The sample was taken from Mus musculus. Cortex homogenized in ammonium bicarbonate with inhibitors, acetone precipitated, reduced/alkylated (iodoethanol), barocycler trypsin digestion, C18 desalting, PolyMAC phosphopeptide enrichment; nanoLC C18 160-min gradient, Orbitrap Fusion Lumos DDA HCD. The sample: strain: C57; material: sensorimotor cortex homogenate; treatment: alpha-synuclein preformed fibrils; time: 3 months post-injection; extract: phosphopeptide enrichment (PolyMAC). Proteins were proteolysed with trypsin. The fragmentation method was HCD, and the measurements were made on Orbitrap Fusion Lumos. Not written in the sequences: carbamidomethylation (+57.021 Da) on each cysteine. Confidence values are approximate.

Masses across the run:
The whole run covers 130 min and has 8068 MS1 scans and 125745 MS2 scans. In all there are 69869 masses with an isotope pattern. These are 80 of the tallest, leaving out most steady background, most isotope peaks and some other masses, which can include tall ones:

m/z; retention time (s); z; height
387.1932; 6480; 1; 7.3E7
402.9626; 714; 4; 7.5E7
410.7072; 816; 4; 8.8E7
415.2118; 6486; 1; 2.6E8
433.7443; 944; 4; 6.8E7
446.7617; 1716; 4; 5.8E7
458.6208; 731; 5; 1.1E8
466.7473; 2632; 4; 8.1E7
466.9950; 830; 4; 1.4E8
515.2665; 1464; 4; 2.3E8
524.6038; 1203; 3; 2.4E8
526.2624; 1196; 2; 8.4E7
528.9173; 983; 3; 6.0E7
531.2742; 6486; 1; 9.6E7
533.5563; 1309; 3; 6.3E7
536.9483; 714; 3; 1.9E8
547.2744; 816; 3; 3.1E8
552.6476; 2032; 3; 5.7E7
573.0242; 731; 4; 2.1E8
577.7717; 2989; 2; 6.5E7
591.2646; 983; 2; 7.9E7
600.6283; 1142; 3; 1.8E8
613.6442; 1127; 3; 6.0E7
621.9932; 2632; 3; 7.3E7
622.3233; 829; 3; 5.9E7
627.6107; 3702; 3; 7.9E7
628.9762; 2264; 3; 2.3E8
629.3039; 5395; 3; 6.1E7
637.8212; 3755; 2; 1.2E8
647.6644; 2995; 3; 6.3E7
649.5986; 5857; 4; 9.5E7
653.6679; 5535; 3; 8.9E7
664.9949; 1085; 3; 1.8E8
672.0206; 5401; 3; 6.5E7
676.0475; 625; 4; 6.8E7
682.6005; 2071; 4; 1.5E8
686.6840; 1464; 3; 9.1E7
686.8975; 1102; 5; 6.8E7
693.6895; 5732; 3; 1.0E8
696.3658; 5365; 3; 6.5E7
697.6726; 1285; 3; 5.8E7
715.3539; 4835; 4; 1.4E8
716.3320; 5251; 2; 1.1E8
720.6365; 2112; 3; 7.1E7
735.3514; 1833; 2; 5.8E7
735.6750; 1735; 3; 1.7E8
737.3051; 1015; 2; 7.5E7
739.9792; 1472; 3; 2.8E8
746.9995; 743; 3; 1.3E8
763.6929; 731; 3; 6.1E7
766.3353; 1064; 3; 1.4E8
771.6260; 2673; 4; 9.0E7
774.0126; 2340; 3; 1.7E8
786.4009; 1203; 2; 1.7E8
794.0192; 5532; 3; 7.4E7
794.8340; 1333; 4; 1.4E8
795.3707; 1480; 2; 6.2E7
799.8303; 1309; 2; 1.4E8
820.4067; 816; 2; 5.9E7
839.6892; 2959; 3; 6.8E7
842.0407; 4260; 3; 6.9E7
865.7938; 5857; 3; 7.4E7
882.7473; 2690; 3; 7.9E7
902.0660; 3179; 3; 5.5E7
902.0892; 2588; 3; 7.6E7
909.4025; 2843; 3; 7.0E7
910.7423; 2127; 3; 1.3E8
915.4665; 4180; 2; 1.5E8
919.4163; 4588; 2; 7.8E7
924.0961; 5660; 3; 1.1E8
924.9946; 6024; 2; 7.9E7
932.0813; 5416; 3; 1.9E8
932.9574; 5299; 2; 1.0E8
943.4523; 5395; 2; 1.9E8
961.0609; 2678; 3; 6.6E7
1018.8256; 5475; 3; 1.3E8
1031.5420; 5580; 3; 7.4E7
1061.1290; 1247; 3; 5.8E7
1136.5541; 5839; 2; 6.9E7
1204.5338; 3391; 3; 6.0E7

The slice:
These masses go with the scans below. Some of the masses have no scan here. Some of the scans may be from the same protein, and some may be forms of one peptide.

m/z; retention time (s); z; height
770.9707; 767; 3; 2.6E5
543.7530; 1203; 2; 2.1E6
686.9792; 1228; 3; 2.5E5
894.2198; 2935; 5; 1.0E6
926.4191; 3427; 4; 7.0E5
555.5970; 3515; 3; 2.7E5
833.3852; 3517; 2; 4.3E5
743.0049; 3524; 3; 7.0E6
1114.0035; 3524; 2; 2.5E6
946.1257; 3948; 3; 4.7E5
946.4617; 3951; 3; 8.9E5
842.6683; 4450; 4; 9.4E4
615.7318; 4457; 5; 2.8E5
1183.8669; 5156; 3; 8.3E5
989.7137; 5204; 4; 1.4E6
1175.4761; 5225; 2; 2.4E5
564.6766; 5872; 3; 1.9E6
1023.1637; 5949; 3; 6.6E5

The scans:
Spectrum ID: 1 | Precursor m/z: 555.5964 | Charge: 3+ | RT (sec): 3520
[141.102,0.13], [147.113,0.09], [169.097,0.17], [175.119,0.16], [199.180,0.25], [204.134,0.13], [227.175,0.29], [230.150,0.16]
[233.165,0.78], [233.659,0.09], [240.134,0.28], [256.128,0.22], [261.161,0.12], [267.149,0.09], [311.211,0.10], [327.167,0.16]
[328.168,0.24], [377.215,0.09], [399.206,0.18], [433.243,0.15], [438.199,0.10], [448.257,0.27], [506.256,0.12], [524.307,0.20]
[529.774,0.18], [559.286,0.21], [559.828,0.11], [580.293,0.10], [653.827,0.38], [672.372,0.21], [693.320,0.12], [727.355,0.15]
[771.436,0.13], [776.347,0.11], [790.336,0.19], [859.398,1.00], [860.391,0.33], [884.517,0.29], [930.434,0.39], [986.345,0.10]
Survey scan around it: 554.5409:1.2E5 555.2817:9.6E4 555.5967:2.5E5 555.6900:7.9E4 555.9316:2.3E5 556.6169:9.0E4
Annotation: 147.113 [y1]; 204.134 [y2]; 433.243 [y5]; 693.320 [y7]; 776.347 [y14^2]; 261.161 [b2]; 859.398 [y9-98]; 930.434 [y10-98]; 529.774 [y11-98^2]; 580.293 [y12-98^2]; 653.827 [y13-98^2]; 727.355 [y14-98^2]; 233.165 [a2]; 141.102 [AP-28 internal]; 169.097 [AP internal]; 230.150 [TK internal]; 377.215 [FTK internal]; 448.257 [FTKA internal]
Proposed peptides:
#1 LFFTKAPS[Phospho]MEGTAGK (confidence 0.99)

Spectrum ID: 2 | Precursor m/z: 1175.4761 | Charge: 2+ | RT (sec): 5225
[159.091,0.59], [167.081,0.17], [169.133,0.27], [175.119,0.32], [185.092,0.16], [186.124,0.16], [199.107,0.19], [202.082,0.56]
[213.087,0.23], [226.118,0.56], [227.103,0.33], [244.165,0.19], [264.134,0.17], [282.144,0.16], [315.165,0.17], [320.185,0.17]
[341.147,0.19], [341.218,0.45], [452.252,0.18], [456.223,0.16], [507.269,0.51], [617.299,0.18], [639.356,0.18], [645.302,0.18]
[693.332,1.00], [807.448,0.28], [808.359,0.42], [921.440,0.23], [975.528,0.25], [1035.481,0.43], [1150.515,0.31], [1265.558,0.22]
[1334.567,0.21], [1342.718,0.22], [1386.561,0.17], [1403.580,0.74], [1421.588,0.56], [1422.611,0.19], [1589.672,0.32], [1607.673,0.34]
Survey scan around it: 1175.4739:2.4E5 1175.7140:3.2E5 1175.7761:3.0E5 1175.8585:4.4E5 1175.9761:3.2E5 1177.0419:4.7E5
Annotation: 175.119 [y1]; 507.269 [y5]; 693.332 [y7]; 808.359 [y8]; 921.440 [y9]; 1035.481 [y10]; 1150.515 [y11]; 1265.558 [y12]; 202.082 [b2]; 315.165 [b3]; 645.302 [b6]; 1334.567 [y13-98]; 1421.588 [y14-98]; 1607.673 [y15-98]; 159.091 [immonium W]
Proposed peptides:
#1 SNISGWWSS[Phospho]DDNLDGEGGAFR (confidence 0.90)
#2 SNISGWWS[Phospho]SDDNLDGEGGAFR (confidence 0.05)
The fragments leave the site open.

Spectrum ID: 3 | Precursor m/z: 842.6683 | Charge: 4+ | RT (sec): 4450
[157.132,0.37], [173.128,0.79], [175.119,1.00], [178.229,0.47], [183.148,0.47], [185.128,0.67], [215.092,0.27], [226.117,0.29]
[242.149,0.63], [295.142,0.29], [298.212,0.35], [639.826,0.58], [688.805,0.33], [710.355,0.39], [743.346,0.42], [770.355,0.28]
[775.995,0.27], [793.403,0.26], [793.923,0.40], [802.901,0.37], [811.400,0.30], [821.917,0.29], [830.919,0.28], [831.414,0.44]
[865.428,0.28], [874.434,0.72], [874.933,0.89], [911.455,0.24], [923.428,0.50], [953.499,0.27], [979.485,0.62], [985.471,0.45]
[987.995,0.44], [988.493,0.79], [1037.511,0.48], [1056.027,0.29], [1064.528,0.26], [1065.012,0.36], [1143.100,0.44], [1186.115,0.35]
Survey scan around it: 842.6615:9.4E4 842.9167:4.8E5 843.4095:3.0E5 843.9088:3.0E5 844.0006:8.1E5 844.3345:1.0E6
Annotation: 175.119 [y1]; 688.805 [y10^2]; 923.428 [y15^2]; 185.128 [b2]; 298.212 [b3]; 985.471 [b9]; 1064.528 [b20^2]; 743.346 [y5-17]; 639.826 [y10-98^2]; 830.919 [y14-98^2]; 874.434 [y15-98^2]; 987.995 [y17-98^2]; 1186.115 [y21-98^2]; 1056.027 [b20-17^2]; 157.132 [a2]; 831.414 [y14-98^2 isotope]; 874.933 [y15-98^2 isotope]; 988.493 [y17-98^2 isotope]
Proposed peptides:
#1 ALIQPSQCSPLVNISGPLDHSS[Phospho]PKRQWDR at M+1 (confidence 0.70)
#2 ALIQPSQCSPLVNISGPLDHS[Phospho]SPKRQWDR at M+1 (confidence 0.20)
The fragments leave the site open.

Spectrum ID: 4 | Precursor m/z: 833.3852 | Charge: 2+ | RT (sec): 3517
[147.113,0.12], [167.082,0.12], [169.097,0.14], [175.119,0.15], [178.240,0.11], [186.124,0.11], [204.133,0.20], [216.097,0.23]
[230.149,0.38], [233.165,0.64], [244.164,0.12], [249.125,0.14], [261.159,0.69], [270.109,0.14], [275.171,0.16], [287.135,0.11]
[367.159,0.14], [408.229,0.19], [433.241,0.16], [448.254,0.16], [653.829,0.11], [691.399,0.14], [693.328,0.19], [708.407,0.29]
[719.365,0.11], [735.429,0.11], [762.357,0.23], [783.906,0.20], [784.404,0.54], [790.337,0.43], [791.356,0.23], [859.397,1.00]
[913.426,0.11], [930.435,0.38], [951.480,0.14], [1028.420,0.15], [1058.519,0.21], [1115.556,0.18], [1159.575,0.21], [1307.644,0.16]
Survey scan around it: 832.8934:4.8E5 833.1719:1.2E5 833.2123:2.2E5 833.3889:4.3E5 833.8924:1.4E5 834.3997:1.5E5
Annotation: 147.113 [y1]; 204.133 [y2]; 275.171 [y3]; 433.241 [y5]; 693.328 [y7]; 1028.420 [y10]; 261.159 [b2]; 408.229 [b3]; 708.407 [b6]; 186.124 [y2-18]; 859.397 [y9-98]; 930.435 [y10-98]; 1058.519 [y11-98]; 1159.575 [y12-98]; 653.829 [y13-98^2]; 233.165 [a2]; 783.906 [precursor-98^2]; 169.097 [AP internal]; 230.149 [TK internal]; 249.125 [FT internal]; 287.135 [GTAG internal]; 448.254 [FTKA internal]; 784.404 [precursor-98^2 isotope]
Proposed peptides:
#1 LFFTKAPS[Phospho]MEGTAGK at M+1 (confidence 0.90)

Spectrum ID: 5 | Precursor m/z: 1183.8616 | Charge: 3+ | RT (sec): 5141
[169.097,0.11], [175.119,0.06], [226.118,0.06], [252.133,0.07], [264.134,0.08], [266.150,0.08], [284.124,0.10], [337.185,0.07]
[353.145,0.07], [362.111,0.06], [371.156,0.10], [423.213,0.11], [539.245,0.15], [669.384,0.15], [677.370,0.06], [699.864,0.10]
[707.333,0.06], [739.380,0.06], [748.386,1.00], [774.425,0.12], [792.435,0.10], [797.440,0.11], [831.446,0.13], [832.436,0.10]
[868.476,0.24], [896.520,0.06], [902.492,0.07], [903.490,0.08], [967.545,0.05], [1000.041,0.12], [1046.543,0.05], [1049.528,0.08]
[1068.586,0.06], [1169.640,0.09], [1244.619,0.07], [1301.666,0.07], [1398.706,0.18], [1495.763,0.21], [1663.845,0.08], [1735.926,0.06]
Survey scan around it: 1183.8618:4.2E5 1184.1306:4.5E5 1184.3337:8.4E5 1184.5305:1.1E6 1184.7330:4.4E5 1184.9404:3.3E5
Annotation: 175.119 [y1]; 669.384 [y5]; 797.440 [y6]; 896.520 [y7]; 967.545 [y8]; 1068.586 [y9]; 1169.640 [y10]; 1735.926 [y16]; 868.476 [y16^2]; 1000.041 [y19-98^2]; 284.124 [GPE internal]; 362.111 [PPS[Phospho] internal]; 371.156 [SGPE internal]
Proposed peptides:
#1 LS[Phospho]EEGQEDSGPEDPPS[Phospho]PPTGTLTTAVQPFHLR (confidence 0.55)
#2 LSEEGQEDS[Phospho]GPEDPPS[Phospho]PPTGTLTTAVQPFHLR (confidence 0.30)
The fragments leave the site open.

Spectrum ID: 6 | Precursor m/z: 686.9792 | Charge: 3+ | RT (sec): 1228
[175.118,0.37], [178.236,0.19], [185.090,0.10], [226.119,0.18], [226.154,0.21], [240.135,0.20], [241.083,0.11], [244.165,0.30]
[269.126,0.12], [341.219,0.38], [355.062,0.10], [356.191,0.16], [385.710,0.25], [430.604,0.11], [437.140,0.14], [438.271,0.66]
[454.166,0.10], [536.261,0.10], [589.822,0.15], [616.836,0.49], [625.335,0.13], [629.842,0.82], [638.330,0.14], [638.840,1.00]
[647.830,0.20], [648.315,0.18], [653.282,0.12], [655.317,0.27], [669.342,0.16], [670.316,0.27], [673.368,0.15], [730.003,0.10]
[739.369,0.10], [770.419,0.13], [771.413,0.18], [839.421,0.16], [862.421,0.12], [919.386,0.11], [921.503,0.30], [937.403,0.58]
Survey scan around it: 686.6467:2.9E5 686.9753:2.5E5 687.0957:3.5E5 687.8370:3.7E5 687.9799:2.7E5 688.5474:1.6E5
Annotation: -
Proposed peptides: unidentified

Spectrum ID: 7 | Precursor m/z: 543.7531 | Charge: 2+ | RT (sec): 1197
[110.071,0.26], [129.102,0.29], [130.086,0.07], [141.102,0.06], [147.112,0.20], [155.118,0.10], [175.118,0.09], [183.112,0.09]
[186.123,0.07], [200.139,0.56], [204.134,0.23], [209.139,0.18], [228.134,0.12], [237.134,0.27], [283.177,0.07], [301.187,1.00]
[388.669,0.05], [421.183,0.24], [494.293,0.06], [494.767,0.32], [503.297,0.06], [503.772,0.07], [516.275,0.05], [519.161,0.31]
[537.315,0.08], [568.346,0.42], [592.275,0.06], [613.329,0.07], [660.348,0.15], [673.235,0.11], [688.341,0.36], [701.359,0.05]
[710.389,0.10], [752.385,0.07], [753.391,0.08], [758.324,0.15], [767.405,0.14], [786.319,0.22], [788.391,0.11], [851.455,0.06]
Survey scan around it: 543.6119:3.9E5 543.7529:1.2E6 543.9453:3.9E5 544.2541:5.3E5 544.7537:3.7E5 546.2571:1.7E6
Annotation: 147.112 [y1]; 204.134 [y2]; 301.187 [y3]; 568.346 [y6]; 237.134 [b2]; 519.161 [b4]; 673.235 [b6]; 786.319 [b7]; 129.102 [y1-18]; 130.086 [y1-17]; 186.123 [y2-18]; 283.177 [y3-18]; 851.455 [y9-98]; 421.183 [b4-98]; 688.341 [b7-98]; 209.139 [a2]; 758.324 [a7]; 494.767 [precursor-98^2]; 110.071 [immonium H]
Proposed peptides:
#1 HVS[Phospho]DPGLPGK (confidence 0.99)

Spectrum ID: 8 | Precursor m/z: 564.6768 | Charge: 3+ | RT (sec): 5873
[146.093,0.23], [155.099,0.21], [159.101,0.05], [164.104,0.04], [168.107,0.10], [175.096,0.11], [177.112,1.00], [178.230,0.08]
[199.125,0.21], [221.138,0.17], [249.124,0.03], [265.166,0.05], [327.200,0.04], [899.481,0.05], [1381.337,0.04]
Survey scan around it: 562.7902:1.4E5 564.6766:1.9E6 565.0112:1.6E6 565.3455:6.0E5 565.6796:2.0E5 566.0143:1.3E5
Annotation: -
Proposed peptides: unknown

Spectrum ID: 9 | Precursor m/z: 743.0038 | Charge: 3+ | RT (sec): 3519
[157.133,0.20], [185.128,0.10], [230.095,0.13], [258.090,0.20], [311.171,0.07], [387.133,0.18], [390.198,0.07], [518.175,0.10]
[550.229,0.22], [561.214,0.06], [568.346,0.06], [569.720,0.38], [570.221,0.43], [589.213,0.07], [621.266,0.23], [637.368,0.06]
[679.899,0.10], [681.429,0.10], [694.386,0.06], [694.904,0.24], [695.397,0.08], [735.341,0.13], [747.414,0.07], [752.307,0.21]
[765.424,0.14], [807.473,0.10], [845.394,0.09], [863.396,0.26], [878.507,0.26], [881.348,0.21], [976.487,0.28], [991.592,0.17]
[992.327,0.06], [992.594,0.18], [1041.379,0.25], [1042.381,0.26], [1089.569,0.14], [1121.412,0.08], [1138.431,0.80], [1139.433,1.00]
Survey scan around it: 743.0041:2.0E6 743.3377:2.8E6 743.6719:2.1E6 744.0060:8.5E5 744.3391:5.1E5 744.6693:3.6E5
Annotation: 390.198 [y3]; 550.229 [y4]; 621.266 [y5]; 752.307 [y6]; 881.348 [y7]; 1041.379 [y8]; 1138.431 [y9]; 569.720 [y9^2]; 185.128 [b2]; 735.341 [b7]; 863.396 [b8]; 976.487 [b9]; 1089.569 [b10]; 1121.412 [y9-17]; 311.171 [b4-98]; 637.368 [b7-98]; 765.424 [b8-98]; 845.394 [b8-18]; 878.507 [b9-98]; 991.592 [b10-98]; 157.133 [a2]; 230.095 [PC-28 internal]; 258.090 [PC internal]; 387.133 [PCE internal]; 518.175 [PCEM internal]; 568.346 [PTKQL internal]; 589.213 [PCEMA internal]; 681.429 [PTKQLL internal]; 570.221 [y9^2 isotope]; 992.594 [b10-98 isotope]; 1042.381 [y8 isotope]; 1139.433 [y9 isotope]
Proposed peptides:
#1 ALGS[Phospho]PTKQLLPCEMACNEK (confidence 0.95)

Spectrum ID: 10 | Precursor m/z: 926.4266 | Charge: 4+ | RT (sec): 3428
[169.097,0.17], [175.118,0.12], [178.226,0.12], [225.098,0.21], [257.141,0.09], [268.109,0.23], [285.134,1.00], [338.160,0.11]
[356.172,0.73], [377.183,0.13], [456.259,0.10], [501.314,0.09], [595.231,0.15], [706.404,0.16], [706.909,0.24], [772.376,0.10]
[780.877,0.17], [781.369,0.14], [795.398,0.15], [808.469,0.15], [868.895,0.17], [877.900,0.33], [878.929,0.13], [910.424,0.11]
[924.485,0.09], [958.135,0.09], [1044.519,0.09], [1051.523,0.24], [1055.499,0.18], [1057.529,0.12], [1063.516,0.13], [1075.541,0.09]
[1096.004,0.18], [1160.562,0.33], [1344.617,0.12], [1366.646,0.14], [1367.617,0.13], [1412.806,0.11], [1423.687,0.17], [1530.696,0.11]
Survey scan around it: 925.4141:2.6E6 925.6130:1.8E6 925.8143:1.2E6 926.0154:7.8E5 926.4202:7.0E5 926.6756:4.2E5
Annotation: 175.118 [y1]; 795.398 [y7]; 910.424 [y8]; 1366.646 [y13]; 1423.687 [y14]; 780.877 [y15^2]; 878.929 [y17^2]; 285.134 [b2]; 356.172 [b3]; 338.160 [b3-18]; 257.141 [a2]
Proposed peptides:
#1 FHAPALGPEPAART[Phospho]PEGS[Phospho]PVHGSGPSKDSFGELSR (confidence 0.90)

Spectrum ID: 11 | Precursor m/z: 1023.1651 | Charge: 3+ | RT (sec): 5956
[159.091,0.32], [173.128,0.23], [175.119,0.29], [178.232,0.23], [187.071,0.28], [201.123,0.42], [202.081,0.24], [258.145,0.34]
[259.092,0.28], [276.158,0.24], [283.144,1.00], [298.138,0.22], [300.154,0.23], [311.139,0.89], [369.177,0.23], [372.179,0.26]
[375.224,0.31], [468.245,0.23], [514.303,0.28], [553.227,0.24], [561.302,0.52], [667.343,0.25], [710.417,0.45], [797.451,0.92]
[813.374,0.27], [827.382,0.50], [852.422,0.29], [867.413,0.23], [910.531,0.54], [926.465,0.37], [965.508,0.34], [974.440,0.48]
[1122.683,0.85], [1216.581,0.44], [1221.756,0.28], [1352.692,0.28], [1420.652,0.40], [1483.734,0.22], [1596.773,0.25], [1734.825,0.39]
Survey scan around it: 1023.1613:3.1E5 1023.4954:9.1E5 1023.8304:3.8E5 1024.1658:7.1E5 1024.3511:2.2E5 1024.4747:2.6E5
Annotation: 276.158 [y2]; 375.224 [y3]; 561.302 [y4]; 852.422 [y6]; 965.508 [y7]; 1596.773 [y13]; 867.413 [y14^2]; 187.071 [b2]; 300.154 [b3]; 258.145 [y2-18]; 667.343 [y11-18^2]; 369.177 [b4-18]; 159.091 [immonium W]
Proposed peptides:
#1 ADLSNSLEEIYVHNMGESILYQWVEK (confidence 0.90)

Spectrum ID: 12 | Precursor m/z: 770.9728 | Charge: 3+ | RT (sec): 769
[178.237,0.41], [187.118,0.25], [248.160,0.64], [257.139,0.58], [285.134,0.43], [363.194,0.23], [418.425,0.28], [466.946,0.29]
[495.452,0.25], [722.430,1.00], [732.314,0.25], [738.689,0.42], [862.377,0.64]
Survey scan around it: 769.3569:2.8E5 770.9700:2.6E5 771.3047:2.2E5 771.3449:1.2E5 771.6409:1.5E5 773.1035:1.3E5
Annotation: 248.160 [y2]; 363.194 [y3]; 862.377 [y8]; 285.134 [b2]; 257.139 [a2]
Proposed peptides:
#1 HFKS[Phospho]PTKESCS[Phospho]PSEADDTK (confidence 0.35)
#2 HFKS[Phospho]PTKES[Phospho]CSPSEADDTK (confidence 0.10)
#3 HFKSPTKES[Phospho]CS[Phospho]PSEADDTK (confidence 0.05)
The fragments leave the site open.

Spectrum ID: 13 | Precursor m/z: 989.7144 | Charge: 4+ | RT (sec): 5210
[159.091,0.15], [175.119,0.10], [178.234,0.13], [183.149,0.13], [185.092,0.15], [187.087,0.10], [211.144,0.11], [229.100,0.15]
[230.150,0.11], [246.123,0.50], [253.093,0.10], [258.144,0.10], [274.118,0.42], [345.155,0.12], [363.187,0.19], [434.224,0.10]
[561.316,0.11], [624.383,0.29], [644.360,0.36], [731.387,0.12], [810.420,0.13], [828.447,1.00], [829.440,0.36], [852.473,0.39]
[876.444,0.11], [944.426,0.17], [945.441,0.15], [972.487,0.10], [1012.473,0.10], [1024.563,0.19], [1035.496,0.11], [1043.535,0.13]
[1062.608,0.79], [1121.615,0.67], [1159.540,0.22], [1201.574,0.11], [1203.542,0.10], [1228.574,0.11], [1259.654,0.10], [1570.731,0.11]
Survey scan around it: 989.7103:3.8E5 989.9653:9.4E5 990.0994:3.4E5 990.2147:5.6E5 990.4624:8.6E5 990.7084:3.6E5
Annotation: 363.187 [y3]; 434.224 [y4]; 644.360 [y6]; 731.387 [y7]; 828.447 [y8]; 1024.563 [y10]; 1121.615 [y11]; 561.316 [y11^2]; 274.118 [b2]; 345.155 [b3]; 944.426 [b8]; 1159.540 [b10]; 258.144 [y2-18]; 1570.731 [b15-18]; 246.123 [a2]; 183.149 [PL-28 internal]; 185.092 [PS internal]; 211.144 [PL internal]; 229.100 [PM internal]; 230.150 [TK internal]; 253.093 [HD internal]; 159.091 [immonium W]
Proposed peptides:
#1 SWASLFHDSKPSASSPMAYVETKCS[Phospho]PPVPSPLASEK (confidence 0.40)
#2 SWASLFHDSKPSASS[Phospho]PMAYVETKCSPPVPSPLASEK (confidence 0.30)
#3 SWASLFHDSKPSAS[Phospho]SPMAYVETKCSPPVPSPLASEK (confidence 0.10)
#4 SWASLFHDSKPS[Phospho]ASSPMAYVETKCSPPVPSPLASEK (confidence 0.05)
The fragments leave the site open.

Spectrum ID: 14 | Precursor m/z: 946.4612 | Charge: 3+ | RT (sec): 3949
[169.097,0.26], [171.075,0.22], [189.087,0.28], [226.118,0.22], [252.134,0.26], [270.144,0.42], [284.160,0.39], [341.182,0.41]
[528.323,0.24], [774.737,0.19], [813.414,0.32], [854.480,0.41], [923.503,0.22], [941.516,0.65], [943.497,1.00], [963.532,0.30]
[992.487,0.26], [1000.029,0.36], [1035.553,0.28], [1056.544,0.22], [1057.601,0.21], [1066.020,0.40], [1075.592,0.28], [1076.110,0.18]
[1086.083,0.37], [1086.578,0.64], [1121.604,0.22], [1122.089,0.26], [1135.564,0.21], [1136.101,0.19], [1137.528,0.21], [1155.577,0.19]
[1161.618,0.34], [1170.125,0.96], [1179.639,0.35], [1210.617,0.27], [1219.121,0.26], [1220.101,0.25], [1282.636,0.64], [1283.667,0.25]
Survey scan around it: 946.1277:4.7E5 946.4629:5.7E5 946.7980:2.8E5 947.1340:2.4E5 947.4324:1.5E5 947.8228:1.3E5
Annotation: 528.323 [y4]; 854.480 [y8]; 941.516 [y9]; 1056.544 [y10]; 1282.636 [y12]; 189.087 [b2]; 923.503 [y9-18]; 992.487 [y18-98^2]; 1219.121 [y23-98^2]; 171.075 [b2-18]; 284.160 [b3-18]; 226.118 [PAG internal]; 252.134 [PAT-18 internal]; 270.144 [PAT internal]; 341.182 [PATA internal]
Proposed peptides:
#1 STLPATALPLRVS[Phospho]S[Phospho]PEDSPAGTPQRK at M+1 (confidence 0.85)

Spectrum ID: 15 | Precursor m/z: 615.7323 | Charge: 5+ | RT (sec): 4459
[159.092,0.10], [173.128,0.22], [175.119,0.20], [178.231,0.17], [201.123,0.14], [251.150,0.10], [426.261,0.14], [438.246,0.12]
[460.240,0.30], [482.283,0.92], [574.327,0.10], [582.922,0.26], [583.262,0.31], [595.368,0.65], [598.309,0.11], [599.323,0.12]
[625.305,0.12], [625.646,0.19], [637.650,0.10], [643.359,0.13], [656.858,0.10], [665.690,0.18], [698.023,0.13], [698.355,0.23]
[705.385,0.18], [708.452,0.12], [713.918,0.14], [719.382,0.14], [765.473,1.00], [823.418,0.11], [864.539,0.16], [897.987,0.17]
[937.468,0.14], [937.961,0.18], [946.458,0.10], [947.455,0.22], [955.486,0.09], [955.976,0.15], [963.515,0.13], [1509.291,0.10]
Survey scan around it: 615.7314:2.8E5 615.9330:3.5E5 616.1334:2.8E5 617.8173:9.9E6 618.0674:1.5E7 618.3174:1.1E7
Annotation: 175.119 [y1]; 482.283 [y4]; 595.368 [y5]; 708.452 [y6]; 765.473 [y7]; 864.539 [y8]; 643.359 [b5]; 719.382 [y14-17^2]; 946.458 [b16-18^2]; 173.128 [SL-28 internal]; 201.123 [SL internal]; 251.150 [LH internal]
Proposed peptides:
#1 KTYLHPIRHPS[Phospho]LPDSSLSTVGILGLHR (confidence 0.60)
#2 KTYLHPIRHPSLPDSS[Phospho]LSTVGILGLHR (confidence 0.10)
#3 KTYLHPIRHPSLPDS[Phospho]SLSTVGILGLHR (confidence 0.10)
#4 KTYLHPIRHPSLPDSSLS[Phospho]TVGILGLHR (confidence 0.05)
The fragments leave the site open.

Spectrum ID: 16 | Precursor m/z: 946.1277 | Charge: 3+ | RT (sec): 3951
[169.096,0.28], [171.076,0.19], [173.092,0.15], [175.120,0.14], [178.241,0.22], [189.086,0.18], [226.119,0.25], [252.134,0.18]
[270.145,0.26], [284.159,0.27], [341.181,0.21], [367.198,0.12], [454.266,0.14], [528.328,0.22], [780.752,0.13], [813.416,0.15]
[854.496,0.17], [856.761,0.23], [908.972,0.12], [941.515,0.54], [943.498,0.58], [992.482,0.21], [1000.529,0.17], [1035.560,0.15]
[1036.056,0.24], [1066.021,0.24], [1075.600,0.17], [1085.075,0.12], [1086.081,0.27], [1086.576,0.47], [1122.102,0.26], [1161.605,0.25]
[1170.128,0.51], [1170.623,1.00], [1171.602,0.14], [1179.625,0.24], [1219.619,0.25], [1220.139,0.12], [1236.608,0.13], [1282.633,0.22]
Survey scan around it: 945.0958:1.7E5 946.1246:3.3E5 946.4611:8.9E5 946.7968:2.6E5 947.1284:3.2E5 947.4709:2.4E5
Annotation: 528.328 [y4]; 854.496 [y8]; 941.515 [y9]; 1282.633 [y12]; 189.086 [b2]; 992.482 [y18-98^2]; 171.076 [b2-18]; 284.159 [b3-18]; 226.119 [PAG internal]; 252.134 [PAT-18 internal]; 270.145 [PAT internal]; 341.181 [PATA internal]; 454.266 [PATAL internal]
Proposed peptides:
#1 STLPATALPLRVS[Phospho]S[Phospho]PEDSPAGTPQRK (confidence 0.50)

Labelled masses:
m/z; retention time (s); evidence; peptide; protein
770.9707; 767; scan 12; HFKS[Phospho]PTKESCS[Phospho]PSEADDTK (only a guess); Kcnh7, if the peptide is right
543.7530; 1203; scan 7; HVS[Phospho]DPGLPGK; Kcnh7
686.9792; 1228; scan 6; no label; -
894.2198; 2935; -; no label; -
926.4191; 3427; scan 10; FHAPALGPEPAART[Phospho]PEGS[Phospho]PVHGSGPSKDSFGELSR; Apc2
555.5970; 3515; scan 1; LFFTKAPS[Phospho]MEGTAGK; Dlgap4
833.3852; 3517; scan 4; LFFTKAPS[Phospho]MEGTAGK at M+1; Dlgap4
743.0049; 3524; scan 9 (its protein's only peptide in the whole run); ALGS[Phospho]PTKQLLPCEMACNEK; Nans (rests on one peptide)
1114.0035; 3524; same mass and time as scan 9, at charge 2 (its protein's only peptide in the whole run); ALGS[Phospho]PTKQLLPCEMACNEK; Nans (rests on one peptide)
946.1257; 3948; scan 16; STLPATALPLRVS[Phospho]S[Phospho]PEDSPAGTPQRK (only a guess); Apc2, if the peptide is right
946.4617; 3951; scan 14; STLPATALPLRVS[Phospho]S[Phospho]PEDSPAGTPQRK at M+1; Apc2
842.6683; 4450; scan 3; ALIQPSQCSPLVNISGPLDHSS[Phospho]PKRQWDR at M+1 (site uncertain); Kcnh7
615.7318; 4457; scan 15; KTYLHPIRHPS[Phospho]LPDSSLSTVGILGLHR (site uncertain); Kcnh7
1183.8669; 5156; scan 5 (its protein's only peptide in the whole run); LS[Phospho]EEGQEDSGPEDPPS[Phospho]PPTGTLTTAVQPFHLR (site uncertain); Tssc4 (rests on one peptide)
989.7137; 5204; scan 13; SWASLFHDSKPSASSPMAYVETKCS[Phospho]PPVPSPLASEK (only a guess); Usp10, if the peptide is right
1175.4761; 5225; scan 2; SNISGWWSS[Phospho]DDNLDGEGGAFR (site uncertain); Dlgap4
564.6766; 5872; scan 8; no label; -
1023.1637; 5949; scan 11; ADLSNSLEEIYVHNMGESILYQWVEK; Impact

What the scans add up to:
- Scans 1, 2 and 4: 2 peptides of Disks large-associated protein 4 (Dlgap4, B1AZP2). These scans cover residues 149-163 and 199-219 of its 992 residues.
- Scans 3, 7 and 15: 3 peptides of Voltage-gated inwardly rectifying potassium channel KCNH7 (Kcnh7, Q9ER47). These scans cover residues 218-246 and 1159-1195 of its 1195 residues. Scan 12 may belong here too.
- Scans 10 and 14: 2 peptides of Adenomatous polyposis coli protein 2 (Apc2, Q9Z1K7). These scans cover residues 91-125 and 2130-2155 of its 2274 residues. Scan 16 may belong here too.